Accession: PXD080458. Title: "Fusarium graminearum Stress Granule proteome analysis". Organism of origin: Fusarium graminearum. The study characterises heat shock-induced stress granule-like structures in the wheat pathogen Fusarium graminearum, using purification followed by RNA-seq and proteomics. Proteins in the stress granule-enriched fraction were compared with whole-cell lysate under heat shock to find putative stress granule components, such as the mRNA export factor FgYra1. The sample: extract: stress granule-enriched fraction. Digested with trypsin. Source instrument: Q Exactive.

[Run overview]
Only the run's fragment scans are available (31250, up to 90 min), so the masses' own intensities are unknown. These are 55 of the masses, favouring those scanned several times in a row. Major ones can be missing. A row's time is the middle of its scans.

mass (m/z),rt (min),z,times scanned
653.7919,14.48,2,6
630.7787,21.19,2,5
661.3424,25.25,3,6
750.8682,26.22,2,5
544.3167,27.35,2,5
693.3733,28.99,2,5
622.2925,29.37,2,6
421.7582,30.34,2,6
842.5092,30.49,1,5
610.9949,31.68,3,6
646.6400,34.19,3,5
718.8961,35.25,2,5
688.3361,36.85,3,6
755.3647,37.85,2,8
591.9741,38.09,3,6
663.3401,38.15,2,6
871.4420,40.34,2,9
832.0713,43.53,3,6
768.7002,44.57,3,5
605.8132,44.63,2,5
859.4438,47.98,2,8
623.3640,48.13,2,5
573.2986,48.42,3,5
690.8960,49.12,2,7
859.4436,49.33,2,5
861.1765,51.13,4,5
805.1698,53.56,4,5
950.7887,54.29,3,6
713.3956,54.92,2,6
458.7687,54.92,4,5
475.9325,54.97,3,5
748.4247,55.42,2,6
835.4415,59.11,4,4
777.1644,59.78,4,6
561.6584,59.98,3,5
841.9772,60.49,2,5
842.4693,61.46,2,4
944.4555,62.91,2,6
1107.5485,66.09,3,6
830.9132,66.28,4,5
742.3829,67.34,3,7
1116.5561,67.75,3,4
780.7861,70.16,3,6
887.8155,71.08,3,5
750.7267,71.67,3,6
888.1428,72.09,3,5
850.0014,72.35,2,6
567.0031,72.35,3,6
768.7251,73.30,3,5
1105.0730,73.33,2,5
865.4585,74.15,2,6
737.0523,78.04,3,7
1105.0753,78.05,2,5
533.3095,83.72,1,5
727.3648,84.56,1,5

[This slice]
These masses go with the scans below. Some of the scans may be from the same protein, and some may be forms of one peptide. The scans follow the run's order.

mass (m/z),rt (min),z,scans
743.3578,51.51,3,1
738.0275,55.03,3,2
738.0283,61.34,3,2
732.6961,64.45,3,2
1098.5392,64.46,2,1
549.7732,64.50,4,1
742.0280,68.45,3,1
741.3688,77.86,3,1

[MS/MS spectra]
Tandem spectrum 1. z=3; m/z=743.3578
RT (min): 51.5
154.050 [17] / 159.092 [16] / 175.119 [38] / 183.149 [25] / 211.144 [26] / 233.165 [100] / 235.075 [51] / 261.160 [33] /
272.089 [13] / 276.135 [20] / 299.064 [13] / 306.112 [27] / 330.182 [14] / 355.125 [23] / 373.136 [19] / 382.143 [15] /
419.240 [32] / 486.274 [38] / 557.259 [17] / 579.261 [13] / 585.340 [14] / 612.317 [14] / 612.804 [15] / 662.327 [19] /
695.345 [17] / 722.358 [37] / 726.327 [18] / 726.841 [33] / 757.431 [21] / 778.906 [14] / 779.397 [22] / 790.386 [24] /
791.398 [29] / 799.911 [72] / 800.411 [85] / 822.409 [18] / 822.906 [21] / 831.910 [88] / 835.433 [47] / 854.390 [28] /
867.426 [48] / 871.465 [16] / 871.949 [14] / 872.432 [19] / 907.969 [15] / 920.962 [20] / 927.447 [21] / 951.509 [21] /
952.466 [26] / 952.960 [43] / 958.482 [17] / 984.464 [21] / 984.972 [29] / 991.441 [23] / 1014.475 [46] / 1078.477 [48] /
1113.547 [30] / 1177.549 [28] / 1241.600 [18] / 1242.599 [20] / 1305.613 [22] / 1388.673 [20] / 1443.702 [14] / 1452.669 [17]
Shortlist:
1. IFSM(ox)APLFQVSHQFAM(ox)GER: almost certain, 99%
Source protein: Translocase of outer membrane 40 kDa subunit (FUG_LOCUS421448, A0A2H3HET7, Gibberella zeae)
Annotation:
| m/z | ion |
|---|---|
| 233.165 | a2 |
| 831.910 | y14++ |
| 800.411 | y14-CH4SO++ isotope |
| 799.911 | y14-CH4SO++ |
| 1078.477 | y9 |
| 867.426 | y15++ |
| 835.433 | y15-CH4SO++ |
| 1014.475 | y9-CH4SO |
| 952.960 | y17-CH4SO++ isotope |
| 486.274 | internal-PLFQ |
| 175.119 | y1 |
| 261.160 | b2 |
| 726.841 | y12++ |
| 1113.547 | y10-CH4SO |
| 984.972 | y17++ isotope |
| 854.390 | y7 |
| 1177.549 | y10 |
| 306.112 | internal-SM(ox)A |
| 952.466 | y17-CH4SO++ |
| 790.386 | y7-CH4SO |
| 991.441 | y8 |
| 1305.613 | y11 |
| 927.447 | y8-CH4SO |
| 984.464 | y17++ |
| 822.906 | y14-H2O++ |
| 1242.599 | y11-CH4SO isotope |
| 1388.673 | y12-CH4SO |
| 662.327 | y6-CH4SO |
| 726.327 | y6 |
| 1241.600 | y11-CH4SO |
| 1452.669 | y12 |
| 382.143 | internal-FSM(ox) |
| 585.340 | internal-PLFQV |
| 330.182 | b3-H2O |
| 579.261 | y5 |

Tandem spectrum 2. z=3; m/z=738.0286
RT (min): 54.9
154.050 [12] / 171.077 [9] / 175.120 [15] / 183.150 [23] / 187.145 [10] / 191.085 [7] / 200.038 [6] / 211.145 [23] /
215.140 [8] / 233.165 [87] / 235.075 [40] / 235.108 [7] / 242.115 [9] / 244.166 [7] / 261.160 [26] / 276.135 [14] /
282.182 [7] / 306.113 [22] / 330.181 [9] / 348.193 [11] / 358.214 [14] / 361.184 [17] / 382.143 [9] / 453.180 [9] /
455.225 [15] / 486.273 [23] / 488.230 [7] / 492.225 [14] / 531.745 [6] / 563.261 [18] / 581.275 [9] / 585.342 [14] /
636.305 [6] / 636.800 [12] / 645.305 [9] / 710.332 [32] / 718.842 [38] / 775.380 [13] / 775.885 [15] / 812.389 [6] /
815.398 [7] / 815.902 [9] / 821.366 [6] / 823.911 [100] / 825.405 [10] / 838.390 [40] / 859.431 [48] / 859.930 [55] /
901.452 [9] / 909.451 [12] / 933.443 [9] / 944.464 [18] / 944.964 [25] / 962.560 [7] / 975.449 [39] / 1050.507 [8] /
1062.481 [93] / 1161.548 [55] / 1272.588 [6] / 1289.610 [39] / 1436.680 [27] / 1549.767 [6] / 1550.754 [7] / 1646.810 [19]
Relative to scan 1, this peptide measures about 15.99 Da lighter. Shared peaks include scan 1's b2 and y1. Moved by the same mass: scan 1's y5 to 563.261, y6 to 710.332, y7 to 838.390, y8 to 975.449, y9 to 1062.481.
Shortlist:
1. IFSM(ox)APLFQVSHQFAMGER: almost certain, 99%
Source protein: Translocase of outer membrane 40 kDa subunit (FUG_LOCUS421448, A0A2H3HET7, Gibberella zeae)
Annotation:
| m/z | ion |
|---|---|
| 823.911 | y14++ |
| 1062.481 | y9 |
| 233.165 | a2 |
| 1161.548 | y10 |
| 859.930 | y15++ isotope |
| 859.431 | y15++ |
| 235.075 | internal-SM(ox) |
| 838.390 | y7 |
| 975.449 | y8 |
| 1289.610 | y11 |
| 718.842 | y12++ |
| 710.332 | y6 |
| 1436.680 | y12 |
| 261.160 | b2 |
| 486.273 | internal-PLFQ |
| 183.150 | internal-PL-CO |
| 211.145 | internal-PL |
| 306.113 | internal-SM(ox)A |
| 1646.810 | y14 |
| 563.261 | y5 |
| 361.184 | y3 |
| 175.120 | y1 |
| 775.885 | y13++ isotope |
| 492.225 | y4 |
| 276.135 | internal-FQ |
| 358.214 | internal-PLF |
| 585.342 | internal-PLFQV |
| 775.380 | y13++ |
| 636.800 | y11-NH3++ |
| 348.193 | b3 |
| 330.181 | b3-H2O |
| 815.902 | y14-NH3++ isotope |
| 453.180 | internal-FSM(ox)A |
| 581.275 | y10++ |
| 382.143 | internal-FSM(ox) |
| 645.305 | y11++ |
| 815.398 | y14-NH3++ |
| 488.230 | y8++ |
| 235.108 | internal-FS |
| 282.182 | internal-APL |
| 1549.767 | y13 |
| 636.305 | y11-H2O++ |
| 821.366 | y7-NH3 |
| 1272.588 | y11-NH3 |
| 531.745 | y9++ |

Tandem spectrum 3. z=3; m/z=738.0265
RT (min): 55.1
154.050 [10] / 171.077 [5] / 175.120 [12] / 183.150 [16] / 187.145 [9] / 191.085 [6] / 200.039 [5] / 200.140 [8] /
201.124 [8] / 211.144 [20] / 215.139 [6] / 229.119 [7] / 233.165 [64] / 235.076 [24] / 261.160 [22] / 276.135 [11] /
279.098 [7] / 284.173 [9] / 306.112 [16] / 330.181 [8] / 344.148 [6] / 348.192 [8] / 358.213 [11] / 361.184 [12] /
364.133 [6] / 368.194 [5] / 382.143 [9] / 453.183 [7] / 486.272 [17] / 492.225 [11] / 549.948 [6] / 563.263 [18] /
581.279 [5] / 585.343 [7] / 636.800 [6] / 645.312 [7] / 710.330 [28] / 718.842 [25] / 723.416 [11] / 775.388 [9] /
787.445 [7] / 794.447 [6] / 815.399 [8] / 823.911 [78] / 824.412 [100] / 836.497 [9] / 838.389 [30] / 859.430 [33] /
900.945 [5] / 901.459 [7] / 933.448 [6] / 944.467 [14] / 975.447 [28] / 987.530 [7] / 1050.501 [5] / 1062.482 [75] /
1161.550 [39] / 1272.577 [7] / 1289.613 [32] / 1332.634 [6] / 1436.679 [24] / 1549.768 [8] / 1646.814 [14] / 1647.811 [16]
The same precursor as scan 2 and at about the same time. The peaks in common include scan 2's y11++, y12, y12++, y13, y13++, y14, y14++ and y15++.
Shortlist:
1. IFSM(ox)APLFQVSHQFAMGER: almost certain, 99%
Source protein: Translocase of outer membrane 40 kDa subunit (FUG_LOCUS421448, A0A2H3HET7, Gibberella zeae)
Annotation:
| m/z | ion |
|---|---|
| 824.412 | y14++ isotope |
| 823.911 | y14++ |
| 1062.482 | y9 |
| 233.165 | a2 |
| 1161.550 | y10 |
| 859.430 | y15++ |
| 1289.613 | y11 |
| 838.389 | y7 |
| 975.447 | y8 |
| 710.330 | y6 |
| 718.842 | y12++ |
| 235.076 | internal-SM(ox) |
| 1436.679 | y12 |
| 261.160 | b2 |
| 211.144 | internal-PL |
| 563.263 | y5 |
| 486.272 | internal-PLFQ |
| 306.112 | internal-SM(ox)A |
| 183.150 | internal-PL-CO |
| 1647.811 | y14 isotope |
| 1646.814 | y14 |
| 361.184 | y3 |
| 175.120 | y1 |
| 358.213 | internal-PLF |
| 492.225 | y4 |
| 276.135 | internal-FQ |
| 382.143 | internal-FSM(ox) |
| 775.388 | y13++ |
| 815.399 | y14-NH3++ |
| 1549.768 | y13 |
| 348.192 | b3 |
| 330.181 | b3-H2O |
| 987.530 | b9-CH4SO |
| 453.183 | internal-FSM(ox)A |
| 585.343 | internal-PLFQV |
| 645.312 | y11++ |
| 1272.577 | y11-NH3 |
| 364.133 | internal-FSM(ox)-H2O |
| 636.800 | y11-NH3++ |
| 581.279 | y10++ |

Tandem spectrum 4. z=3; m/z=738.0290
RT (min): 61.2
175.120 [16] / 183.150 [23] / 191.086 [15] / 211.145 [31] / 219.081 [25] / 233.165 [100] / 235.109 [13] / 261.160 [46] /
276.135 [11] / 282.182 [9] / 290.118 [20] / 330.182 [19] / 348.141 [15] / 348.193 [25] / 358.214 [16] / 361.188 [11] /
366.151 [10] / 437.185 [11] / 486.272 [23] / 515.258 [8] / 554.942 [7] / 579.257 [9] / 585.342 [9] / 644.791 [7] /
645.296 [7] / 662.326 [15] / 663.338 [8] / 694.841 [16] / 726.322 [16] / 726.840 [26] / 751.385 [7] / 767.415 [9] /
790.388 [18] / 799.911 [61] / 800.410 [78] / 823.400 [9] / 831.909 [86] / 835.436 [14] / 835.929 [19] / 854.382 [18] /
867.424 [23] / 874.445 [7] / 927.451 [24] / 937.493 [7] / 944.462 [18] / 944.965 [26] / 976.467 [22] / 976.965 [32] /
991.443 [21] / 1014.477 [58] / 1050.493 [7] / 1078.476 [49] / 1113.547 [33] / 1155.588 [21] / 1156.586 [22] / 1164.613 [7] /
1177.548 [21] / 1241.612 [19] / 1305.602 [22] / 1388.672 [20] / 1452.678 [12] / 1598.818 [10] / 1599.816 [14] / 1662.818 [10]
The same precursor as scan 2, but 6 min later. A modification may sit on another residue here, which would move the fragments between the two sites. The peaks in common include scan 2's b2, b3, y1 and y3.
Shortlist:
1. IFSMAPLFQVSHQFAM(ox)GER: almost certain, 99%
Source protein: Translocase of outer membrane 40 kDa subunit (FUG_LOCUS421448, A0A2H3HET7, Gibberella zeae)
Annotation:
| m/z | ion |
|---|---|
| 233.165 | a2 |
| 831.909 | y14++ |
| 800.410 | y14-CH4SO++ isotope |
| 799.911 | y14-CH4SO++ |
| 1014.477 | y9-CH4SO |
| 1078.476 | y9 |
| 261.160 | b2 |
| 1113.547 | y10-CH4SO |
| 976.965 | y17++ isotope |
| 211.145 | internal-PL |
| 726.840 | y12++ |
| 944.965 | y17-CH4SO++ isotope |
| 348.193 | b3 |
| 219.081 | internal-SM |
| 927.451 | y8-CH4SO |
| 867.424 | y15++ |
| 183.150 | internal-PL-CO |
| 486.272 | internal-PLFQ |
| 976.467 | y17++ |
| 1305.602 | y11 |
| 1177.548 | y10 |
| 991.443 | y8 |
| 1388.672 | y12-CH4SO |
| 290.118 | internal-SMA |
| 330.182 | b3-H2O |
| 1241.612 | y11-CH4SO |
| 944.462 | y17-CH4SO++ |
| 854.382 | y7 |
| 790.388 | y7-CH4SO |
| 726.322 | y6 |
| 358.214 | internal-PLF |
| 694.841 | y12-CH4SO++ |
| 175.120 | y1 |
| 662.326 | y6-CH4SO |
| 348.141 | internal-FSM-H2O |
| 191.086 | internal-SM-CO |
| 1599.816 | y14-CH4SO isotope |
| 235.109 | internal-FS |
| 1452.678 | y12 |
| 361.188 | y3 |
| 437.185 | internal-FSMA |
| 276.135 | internal-FQ |
| 1598.818 | y14-CH4SO |
| 1662.818 | y14 |
| 366.151 | internal-FSM |
| 585.342 | internal-PLFQV |
| 823.400 | y14-NH3++ |
| 579.257 | y5 |
| 282.182 | internal-APL |
| 515.258 | y5-CH4SO |
| 645.296 | y11-NH3++ isotope |
| 644.791 | y11-NH3++ |

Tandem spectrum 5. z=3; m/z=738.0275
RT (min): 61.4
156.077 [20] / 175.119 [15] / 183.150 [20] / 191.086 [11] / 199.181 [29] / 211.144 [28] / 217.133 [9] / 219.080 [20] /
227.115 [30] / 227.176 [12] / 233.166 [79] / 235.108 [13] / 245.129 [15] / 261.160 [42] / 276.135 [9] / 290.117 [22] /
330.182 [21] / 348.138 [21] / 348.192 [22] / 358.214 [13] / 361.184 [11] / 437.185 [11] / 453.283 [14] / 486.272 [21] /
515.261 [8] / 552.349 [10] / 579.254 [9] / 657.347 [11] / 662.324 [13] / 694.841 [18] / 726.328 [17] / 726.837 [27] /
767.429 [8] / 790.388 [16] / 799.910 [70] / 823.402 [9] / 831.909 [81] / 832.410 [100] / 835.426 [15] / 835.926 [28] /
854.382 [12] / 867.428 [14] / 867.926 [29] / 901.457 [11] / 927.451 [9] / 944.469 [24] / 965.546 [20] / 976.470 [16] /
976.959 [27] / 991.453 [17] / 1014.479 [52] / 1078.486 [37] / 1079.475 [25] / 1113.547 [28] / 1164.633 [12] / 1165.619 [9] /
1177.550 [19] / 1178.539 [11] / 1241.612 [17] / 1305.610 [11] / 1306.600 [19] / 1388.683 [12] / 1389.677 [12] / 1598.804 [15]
The same precursor as scan 3, but 6 min later. A modification may sit on another residue here, which would move the fragments between the two sites. The peaks in common include scan 3's b2, b3, y1 and y3.
Shortlist:
1. IFSMAPLFQVSHQFAM(ox)GER: almost certain, 99%
Source protein: Translocase of outer membrane 40 kDa subunit (FUG_LOCUS421448, A0A2H3HET7, Gibberella zeae)
Annotation:
| m/z | ion |
|---|---|
| 832.410 | y14++ isotope |
| 831.909 | y14++ |
| 233.166 | a2 |
| 799.910 | y14-CH4SO++ |
| 1014.479 | y9-CH4SO |
| 261.160 | b2 |
| 1078.486 | y9 |
| 867.926 | y15++ isotope |
| 835.926 | y15-CH4SO++ isotope |
| 1113.547 | y10-CH4SO |
| 726.837 | y12++ |
| 944.469 | y17-CH4SO++ |
| 290.117 | internal-SMA |
| 348.192 | b3 |
| 330.182 | b3-H2O |
| 486.272 | internal-PLFQ |
| 1177.550 | y10 |
| 694.841 | y12-CH4SO++ |
| 1241.612 | y11-CH4SO |
| 991.453 | y8 |
| 726.328 | y6 |
| 976.470 | y17++ |
| 790.388 | y7-CH4SO |
| 835.426 | y15-CH4SO++ |
| 175.119 | y1 |
| 1598.804 | y14-CH4SO |
| 867.428 | y15++ |
| 358.214 | internal-PLF |
| 662.324 | y6-CH4SO |
| 1389.677 | y12-CH4SO isotope |
| 1388.683 | y12-CH4SO |
| 854.382 | y7 |
| 1305.610 | y11 |
| 361.184 | y3 |
| 437.185 | internal-FSMA |
| 927.451 | y8-CH4SO |
| 579.254 | y5 |
| 823.402 | y14-NH3++ |
| 515.261 | y5-CH4SO |

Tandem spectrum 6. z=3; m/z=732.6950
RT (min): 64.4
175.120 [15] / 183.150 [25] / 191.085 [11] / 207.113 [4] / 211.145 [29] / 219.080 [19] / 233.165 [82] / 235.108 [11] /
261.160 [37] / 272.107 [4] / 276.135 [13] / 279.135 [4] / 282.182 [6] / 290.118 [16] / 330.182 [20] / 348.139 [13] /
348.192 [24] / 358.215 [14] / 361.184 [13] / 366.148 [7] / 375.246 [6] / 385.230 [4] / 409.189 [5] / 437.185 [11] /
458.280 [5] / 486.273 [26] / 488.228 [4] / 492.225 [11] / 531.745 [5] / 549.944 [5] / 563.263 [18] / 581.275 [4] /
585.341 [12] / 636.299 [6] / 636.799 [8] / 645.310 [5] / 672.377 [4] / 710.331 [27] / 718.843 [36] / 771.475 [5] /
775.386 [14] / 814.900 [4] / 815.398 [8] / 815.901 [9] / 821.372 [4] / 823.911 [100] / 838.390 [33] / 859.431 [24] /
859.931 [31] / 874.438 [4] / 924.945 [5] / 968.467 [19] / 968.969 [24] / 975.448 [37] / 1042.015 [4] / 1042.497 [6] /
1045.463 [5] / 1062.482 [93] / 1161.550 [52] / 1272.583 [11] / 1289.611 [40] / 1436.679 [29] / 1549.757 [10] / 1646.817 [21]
Compared with scan 3, this peptide measures about 15.99 Da lighter. The peaks in common include scan 3's y11++, y12, y12++, y13, y13++, y14, y14++ and y15++.
Shortlist:
1. IFSMAPLFQVSHQFAMGER: almost certain, 99%
Source protein: Translocase of outer membrane 40 kDa subunit (FUG_LOCUS421448, A0A2H3HET7, Gibberella zeae)
Annotation:
| m/z | ion |
|---|---|
| 823.911 | y14++ |
| 1062.482 | y9 |
| 233.165 | a2 |
| 1161.550 | y10 |
| 1289.611 | y11 |
| 975.448 | y8 |
| 261.160 | b2 |
| 718.843 | y12++ |
| 838.390 | y7 |
| 859.931 | y15++ isotope |
| 211.145 | internal-PL |
| 1436.679 | y12 |
| 710.331 | y6 |
| 486.273 | internal-PLFQ |
| 183.150 | internal-PL-CO |
| 968.969 | y17++ isotope |
| 348.192 | b3 |
| 859.431 | y15++ |
| 1646.817 | y14 |
| 330.182 | b3-H2O |
| 219.080 | internal-SM |
| 968.467 | y17++ |
| 563.263 | y5 |
| 290.118 | internal-SMA |
| 175.120 | y1 |
| 775.386 | y13++ |
| 358.215 | internal-PLF |
| 348.139 | internal-FSM-H2O |
| 276.135 | internal-FQ |
| 361.184 | y3 |
| 585.341 | internal-PLFQV |
| 492.225 | y4 |
| 235.108 | internal-FS |
| 1272.583 | y11-NH3 |
| 437.185 | internal-FSMA |
| 191.085 | internal-SM-CO |
| 1549.757 | y13 |
| 815.901 | y14-NH3++ isotope |
| 815.398 | y14-NH3++ |
| 636.799 | y11-NH3++ |
| 366.148 | internal-FSM |
| 636.299 | y11-H2O++ |
| 282.182 | internal-APL |
| 645.310 | y11++ |
| 1045.463 | y9-NH3 |
| 924.945 | y16++ |
| 531.745 | y9++ |
| 672.377 | internal-PLFQVS |
| 581.275 | y10++ |
| 272.107 | internal-SMA-H2O |
| 207.113 | internal-FS-CO |
| 488.228 | y8++ |
| 814.900 | y14-H2O++ |

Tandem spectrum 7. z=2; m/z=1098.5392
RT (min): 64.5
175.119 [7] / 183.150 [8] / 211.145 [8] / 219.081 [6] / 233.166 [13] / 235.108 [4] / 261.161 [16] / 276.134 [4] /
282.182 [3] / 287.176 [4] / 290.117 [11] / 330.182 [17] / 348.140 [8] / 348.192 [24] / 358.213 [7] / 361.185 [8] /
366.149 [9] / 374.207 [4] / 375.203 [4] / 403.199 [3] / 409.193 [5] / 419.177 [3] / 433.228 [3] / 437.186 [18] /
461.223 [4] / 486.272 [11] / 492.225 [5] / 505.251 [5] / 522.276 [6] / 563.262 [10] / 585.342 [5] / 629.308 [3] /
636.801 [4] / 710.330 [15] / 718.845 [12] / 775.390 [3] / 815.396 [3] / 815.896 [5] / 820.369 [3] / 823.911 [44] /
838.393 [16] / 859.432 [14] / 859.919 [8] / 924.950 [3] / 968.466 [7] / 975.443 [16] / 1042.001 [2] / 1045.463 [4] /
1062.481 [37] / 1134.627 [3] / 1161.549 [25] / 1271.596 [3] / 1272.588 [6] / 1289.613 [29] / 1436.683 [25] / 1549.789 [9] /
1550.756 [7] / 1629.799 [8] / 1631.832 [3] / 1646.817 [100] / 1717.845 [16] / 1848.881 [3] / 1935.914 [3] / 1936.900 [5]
The same neutral mass as scan 6, at another charge and at about the same time. Shared peaks include that scan's y12, y12++, y13++, y14, y14++, y15++, y16++ and y17++.
Shortlist:
1. IFSMAPLFQVSHQFAMGER: almost certain, 99%
Source protein: Translocase of outer membrane 40 kDa subunit (FUG_LOCUS421448, A0A2H3HET7, Gibberella zeae)
Annotation:
| m/z | ion |
|---|---|
| 1646.817 | y14 |
| 823.911 | y14++ |
| 1062.481 | y9 |
| 1289.613 | y11 |
| 1436.683 | y12 |
| 1161.549 | y10 |
| 348.192 | b3 |
| 437.186 | internal-FSMA |
| 330.182 | b3-H2O |
| 838.393 | y7 |
| 261.161 | b2 |
| 1717.845 | y15 |
| 975.443 | y8 |
| 710.330 | y6 |
| 859.432 | y15++ |
| 233.166 | a2 |
| 718.845 | y12++ |
| 290.117 | internal-SMA |
| 486.272 | internal-PLFQ |
| 563.262 | y5 |
| 366.149 | internal-FSM |
| 361.185 | y3 |
| 1629.799 | y14-NH3 |
| 211.145 | internal-PL |
| 348.140 | internal-FSM-H2O |
| 183.150 | internal-PL-CO |
| 358.213 | internal-PLF |
| 175.119 | y1 |
| 968.466 | y17++ |
| 219.081 | internal-SM |
| 1272.588 | y11-NH3 |
| 815.896 | y14-NH3++ isotope |
| 492.225 | y4 |
| 585.342 | internal-PLFQV |
| 375.203 | internal-FQV |
| 636.801 | y11-NH3++ |
| 461.223 | b4-H2O |
| 1045.463 | y9-NH3 |
| 235.108 | internal-FS |
| 276.134 | internal-FQ |
| 815.396 | y14-NH3++ |
| 924.950 | y16++ |
| 1935.914 | y17 |
| 1848.881 | y16 |
| 629.308 | b6-H2O |
| 1271.596 | y11-H2O |
| 775.390 | y13++ |
| 282.182 | internal-APL |
| 1042.001 | y18++ |

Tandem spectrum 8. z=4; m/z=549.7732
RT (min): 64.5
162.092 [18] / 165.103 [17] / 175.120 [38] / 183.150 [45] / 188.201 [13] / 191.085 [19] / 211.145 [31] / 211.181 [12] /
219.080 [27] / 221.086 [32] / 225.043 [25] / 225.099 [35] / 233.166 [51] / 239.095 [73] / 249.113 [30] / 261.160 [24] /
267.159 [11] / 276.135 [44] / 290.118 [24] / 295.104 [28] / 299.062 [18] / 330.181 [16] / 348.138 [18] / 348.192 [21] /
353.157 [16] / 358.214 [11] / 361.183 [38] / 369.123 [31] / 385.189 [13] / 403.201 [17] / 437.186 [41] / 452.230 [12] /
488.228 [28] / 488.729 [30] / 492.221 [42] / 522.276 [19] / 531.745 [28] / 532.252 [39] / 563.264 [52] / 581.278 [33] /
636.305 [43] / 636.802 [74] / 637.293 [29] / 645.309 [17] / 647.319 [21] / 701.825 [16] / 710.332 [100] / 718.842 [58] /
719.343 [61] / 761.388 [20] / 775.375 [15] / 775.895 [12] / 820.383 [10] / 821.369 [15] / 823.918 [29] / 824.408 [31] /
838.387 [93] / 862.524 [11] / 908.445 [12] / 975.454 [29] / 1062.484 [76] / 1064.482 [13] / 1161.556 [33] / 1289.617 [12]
Same neutral mass as scan 7, at another charge and at about the same time. Recurring here: that scan's y7, y8, y9, y10, y11, y12++, y13++ and y14++.
Shortlist:
1. IFSMAPLFQVSHQFAMGER: almost certain, 99%
Source protein: Translocase of outer membrane 40 kDa subunit (FUG_LOCUS421448, A0A2H3HET7, Gibberella zeae)
Annotation:
| m/z | ion |
|---|---|
| 710.332 | y6 |
| 838.387 | y7 |
| 1062.484 | y9 |
| 636.802 | y11-NH3++ |
| 719.343 | y12++ isotope |
| 718.842 | y12++ |
| 563.264 | y5 |
| 233.166 | a2 |
| 183.150 | internal-PL-CO |
| 276.135 | internal-FQ |
| 636.305 | y11-H2O++ |
| 492.221 | y4 |
| 437.186 | internal-FSMA |
| 532.252 | b5-H2O |
| 361.183 | y3 |
| 175.120 | y1 |
| 225.099 | internal-SH |
| 581.278 | y10++ |
| 1161.556 | y10 |
| 211.145 | internal-PL |
| 488.729 | y8++ isotope |
| 823.918 | y14++ |
| 975.454 | y8 |
| 531.745 | y9++ |
| 488.228 | y8++ |
| 219.080 | internal-SM |
| 261.160 | b2 |
| 290.118 | internal-SMA |
| 348.192 | b3 |
| 647.319 | b6 |
| 191.085 | internal-SM-CO |
| 645.309 | y11++ |
| 353.157 | internal-SHQ |
| 330.181 | b3-H2O |
| 821.369 | y7-NH3 |
| 775.375 | y13++ |
| 1289.617 | y11 |
| 452.230 | internal-QVSH |
| 358.214 | internal-PLF |
| 820.383 | y7-H2O |

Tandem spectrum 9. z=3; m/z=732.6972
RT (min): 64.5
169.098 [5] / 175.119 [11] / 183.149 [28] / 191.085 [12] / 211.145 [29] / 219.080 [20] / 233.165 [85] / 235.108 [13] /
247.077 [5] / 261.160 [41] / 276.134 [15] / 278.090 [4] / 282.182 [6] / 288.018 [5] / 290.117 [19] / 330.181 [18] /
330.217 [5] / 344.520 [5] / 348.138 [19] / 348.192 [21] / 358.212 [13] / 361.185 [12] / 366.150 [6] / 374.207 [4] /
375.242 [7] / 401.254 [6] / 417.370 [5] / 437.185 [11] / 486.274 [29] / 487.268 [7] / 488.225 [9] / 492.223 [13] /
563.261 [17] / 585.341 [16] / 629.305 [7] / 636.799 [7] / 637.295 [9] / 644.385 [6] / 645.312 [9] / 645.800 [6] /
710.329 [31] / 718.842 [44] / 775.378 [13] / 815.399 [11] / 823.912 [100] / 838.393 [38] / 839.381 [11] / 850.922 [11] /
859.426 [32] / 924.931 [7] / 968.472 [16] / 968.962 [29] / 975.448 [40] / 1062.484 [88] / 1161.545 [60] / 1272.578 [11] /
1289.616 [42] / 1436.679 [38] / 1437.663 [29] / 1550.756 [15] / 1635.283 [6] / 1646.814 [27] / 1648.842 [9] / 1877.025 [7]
Same neutral mass as scan 7, at another charge and at about the same time. The peaks in common include that scan's y11, y12, y12++, y13++, y14, y14++, y15++ and y17++.
Shortlist:
1. IFSMAPLFQVSHQFAMGER: almost certain, 99%
Source protein: Translocase of outer membrane 40 kDa subunit (FUG_LOCUS421448, A0A2H3HET7, Gibberella zeae)
Annotation:
| m/z | ion |
|---|---|
| 823.912 | y14++ |
| 1062.484 | y9 |
| 233.165 | a2 |
| 1161.545 | y10 |
| 718.842 | y12++ |
| 1289.616 | y11 |
| 261.160 | b2 |
| 975.448 | y8 |
| 1436.679 | y12 |
| 838.393 | y7 |
| 859.426 | y15++ |
| 710.329 | y6 |
| 486.274 | internal-PLFQ |
| 211.145 | internal-PL |
| 183.149 | internal-PL-CO |
| 1646.814 | y14 |
| 348.192 | b3 |
| 219.080 | internal-SM |
| 348.138 | internal-FSM-H2O |
| 290.117 | internal-SMA |
| 330.181 | b3-H2O |
| 563.261 | y5 |
| 585.341 | internal-PLFQV |
| 968.472 | y17++ |
| 276.134 | internal-FQ |
| 235.108 | internal-FS |
| 775.378 | y13++ |
| 492.223 | y4 |
| 358.212 | internal-PLF |
| 361.185 | y3 |
| 191.085 | internal-SM-CO |
| 175.119 | y1 |
| 1272.578 | y11-NH3 |
| 437.185 | internal-FSMA |
| 815.399 | y14-NH3++ |
| 850.922 | y15-NH3++ |
| 637.295 | y11-NH3++ isotope |
| 488.225 | y8++ |
| 645.312 | y11++ |
| 629.305 | b6-H2O |
| 636.799 | y11-NH3++ |
| 282.182 | internal-APL |
| 366.150 | internal-FSM |
| 169.098 | internal-AP |

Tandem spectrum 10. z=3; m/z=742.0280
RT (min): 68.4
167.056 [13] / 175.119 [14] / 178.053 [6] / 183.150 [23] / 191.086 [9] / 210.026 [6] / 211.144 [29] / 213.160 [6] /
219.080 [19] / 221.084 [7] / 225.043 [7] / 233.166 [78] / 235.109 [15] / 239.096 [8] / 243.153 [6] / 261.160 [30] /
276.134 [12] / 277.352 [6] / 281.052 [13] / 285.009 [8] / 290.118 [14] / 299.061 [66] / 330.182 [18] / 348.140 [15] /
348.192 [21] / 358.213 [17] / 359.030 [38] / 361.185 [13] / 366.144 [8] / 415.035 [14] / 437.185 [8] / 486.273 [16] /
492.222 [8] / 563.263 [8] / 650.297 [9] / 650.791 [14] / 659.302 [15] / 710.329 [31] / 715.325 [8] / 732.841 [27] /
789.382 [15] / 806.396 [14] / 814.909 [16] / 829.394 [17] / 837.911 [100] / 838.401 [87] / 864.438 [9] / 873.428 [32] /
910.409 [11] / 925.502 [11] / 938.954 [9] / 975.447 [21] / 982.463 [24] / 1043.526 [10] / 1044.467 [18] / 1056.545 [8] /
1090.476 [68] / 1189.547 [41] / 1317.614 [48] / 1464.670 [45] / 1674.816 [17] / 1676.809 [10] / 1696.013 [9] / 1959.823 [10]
Compared with scan 9, this peptide measures about 27.99 Da heavier. Shared peaks include scan 9's b3, y1, y3, y4, y5, y6, y7 and y8. Moved by the same mass, divided by the ion's charge: scan 9's y9 to 1090.476, y10 to 1189.547, y11 to 1317.614, y11++ to 659.302, y12 to 1464.670.
Shortlist:
1. IFSMAPLFQVS(fo)HQFAMGER: highly likely, 90%
Source protein: Translocase of outer membrane 40 kDa subunit (FUG_LOCUS421448, A0A2H3HET7, Gibberella zeae)
Annotation:
| m/z | ion |
|---|---|
| 837.911 | y14++ |
| 838.401 | y7 |
| 233.166 | a2 |
| 1090.476 | y9 |
| 1317.614 | y11 |
| 1464.670 | y12 |
| 1189.547 | y10 |
| 873.428 | y15++ |
| 710.329 | y6 |
| 261.160 | b2 |
| 211.144 | internal-PL |
| 732.841 | y12++ |
| 982.463 | y17++ |
| 183.150 | internal-PL-CO |
| 348.192 | b3 |
| 975.447 | y8 |
| 219.080 | internal-SM |
| 330.182 | b3-H2O |
| 358.213 | internal-PLF |
| 1674.816 | y14 |
| 829.394 | y14-NH3++ |
| 486.273 | internal-PLFQ |
| 789.382 | y13++ |
| 235.109 | internal-FS |
| 659.302 | y11++ |
| 175.119 | y1 |
| 290.118 | internal-SMA |
| 650.791 | y11-NH3++ |
| 361.185 | y3 |
| 276.134 | internal-FQ |
| 650.297 | y11-H2O++ |
| 938.954 | y16++ |
| 191.086 | internal-SM-CO |
| 492.222 | y4 |
| 437.185 | internal-FSMA |
| 563.263 | y5 |
| 243.153 | b2-H2O |

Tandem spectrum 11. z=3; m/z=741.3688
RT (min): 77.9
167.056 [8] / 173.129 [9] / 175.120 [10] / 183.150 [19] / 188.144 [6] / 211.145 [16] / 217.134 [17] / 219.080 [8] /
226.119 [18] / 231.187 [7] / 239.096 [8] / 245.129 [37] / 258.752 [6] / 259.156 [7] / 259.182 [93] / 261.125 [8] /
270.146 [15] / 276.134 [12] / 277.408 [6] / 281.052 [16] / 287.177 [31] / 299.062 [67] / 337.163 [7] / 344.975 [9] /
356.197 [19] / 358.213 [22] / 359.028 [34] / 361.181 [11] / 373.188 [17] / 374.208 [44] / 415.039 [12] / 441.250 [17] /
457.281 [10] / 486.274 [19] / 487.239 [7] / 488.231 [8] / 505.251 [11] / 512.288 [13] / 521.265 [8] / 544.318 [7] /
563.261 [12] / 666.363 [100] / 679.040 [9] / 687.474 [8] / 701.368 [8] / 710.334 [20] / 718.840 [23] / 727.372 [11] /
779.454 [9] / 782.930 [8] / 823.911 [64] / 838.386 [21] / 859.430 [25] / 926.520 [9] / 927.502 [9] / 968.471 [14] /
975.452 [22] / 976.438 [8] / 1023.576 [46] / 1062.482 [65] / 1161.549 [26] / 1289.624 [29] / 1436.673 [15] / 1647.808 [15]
Against scan 9, the neutral mass is about 26.01 Da heavier. Shared peaks include that scan's y9, y10, y11, y12, y12++, y14++, y15++ and y17++. Moved by the same mass: that scan's b2 to 287.177, b3 to 374.208.
Shortlist:
1. (+26)-IFSMAPLFQVSHQFAMGER: highly likely, 85%
Source protein: Translocase of outer membrane 40 kDa subunit (FUG_LOCUS421448, A0A2H3HET7, Gibberella zeae)
Annotation:
| m/z | ion |
|---|---|
| 259.182 | a2 |
| 1062.482 | y9 |
| 823.911 | y14++ |
| 374.208 | b3 |
| 287.177 | b2 |
| 1289.624 | y11 |
| 1161.549 | y10 |
| 859.430 | y15++ |
| 718.840 | y12++ |
| 975.452 | y8 |
| 358.213 | internal-PLF |
| 838.386 | y7 |
| 710.334 | y6 |
| 183.150 | internal-PL-CO |
| 486.274 | internal-PLFQ |
| 356.197 | b3-H2O |
| 211.145 | internal-PL |
| 1436.673 | y12 |
| 968.471 | y17++ |
| 276.134 | internal-FQ |
| 563.261 | y5 |
| 361.181 | y3 |
| 505.251 | b4 |
| 175.120 | y1 |
| 219.080 | internal-SM |
| 488.231 | y8++ |
| 487.239 | b4-H2O |

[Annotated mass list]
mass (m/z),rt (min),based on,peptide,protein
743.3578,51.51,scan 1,IFSM(ox)APLFQVSHQFAM(ox)GER,Translocase of outer membrane 40 kDa subunit (A0A2H3HET7)
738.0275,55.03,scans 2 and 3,IFSM(ox)APLFQVSHQFAMGER,Translocase of outer membrane 40 kDa subunit (A0A2H3HET7)
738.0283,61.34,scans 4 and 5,IFSMAPLFQVSHQFAM(ox)GER,Translocase of outer membrane 40 kDa subunit (A0A2H3HET7)
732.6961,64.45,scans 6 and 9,IFSMAPLFQVSHQFAMGER,Translocase of outer membrane 40 kDa subunit (A0A2H3HET7)
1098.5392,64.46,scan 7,IFSMAPLFQVSHQFAMGER,Translocase of outer membrane 40 kDa subunit (A0A2H3HET7)
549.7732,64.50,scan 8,IFSMAPLFQVSHQFAMGER,Translocase of outer membrane 40 kDa subunit (A0A2H3HET7)
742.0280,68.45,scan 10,IFSMAPLFQVS(fo)HQFAMGER,Translocase of outer membrane 40 kDa subunit (A0A2H3HET7)
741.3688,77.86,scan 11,(+26)-IFSMAPLFQVSHQFAMGER,Translocase of outer membrane 40 kDa subunit (A0A2H3HET7)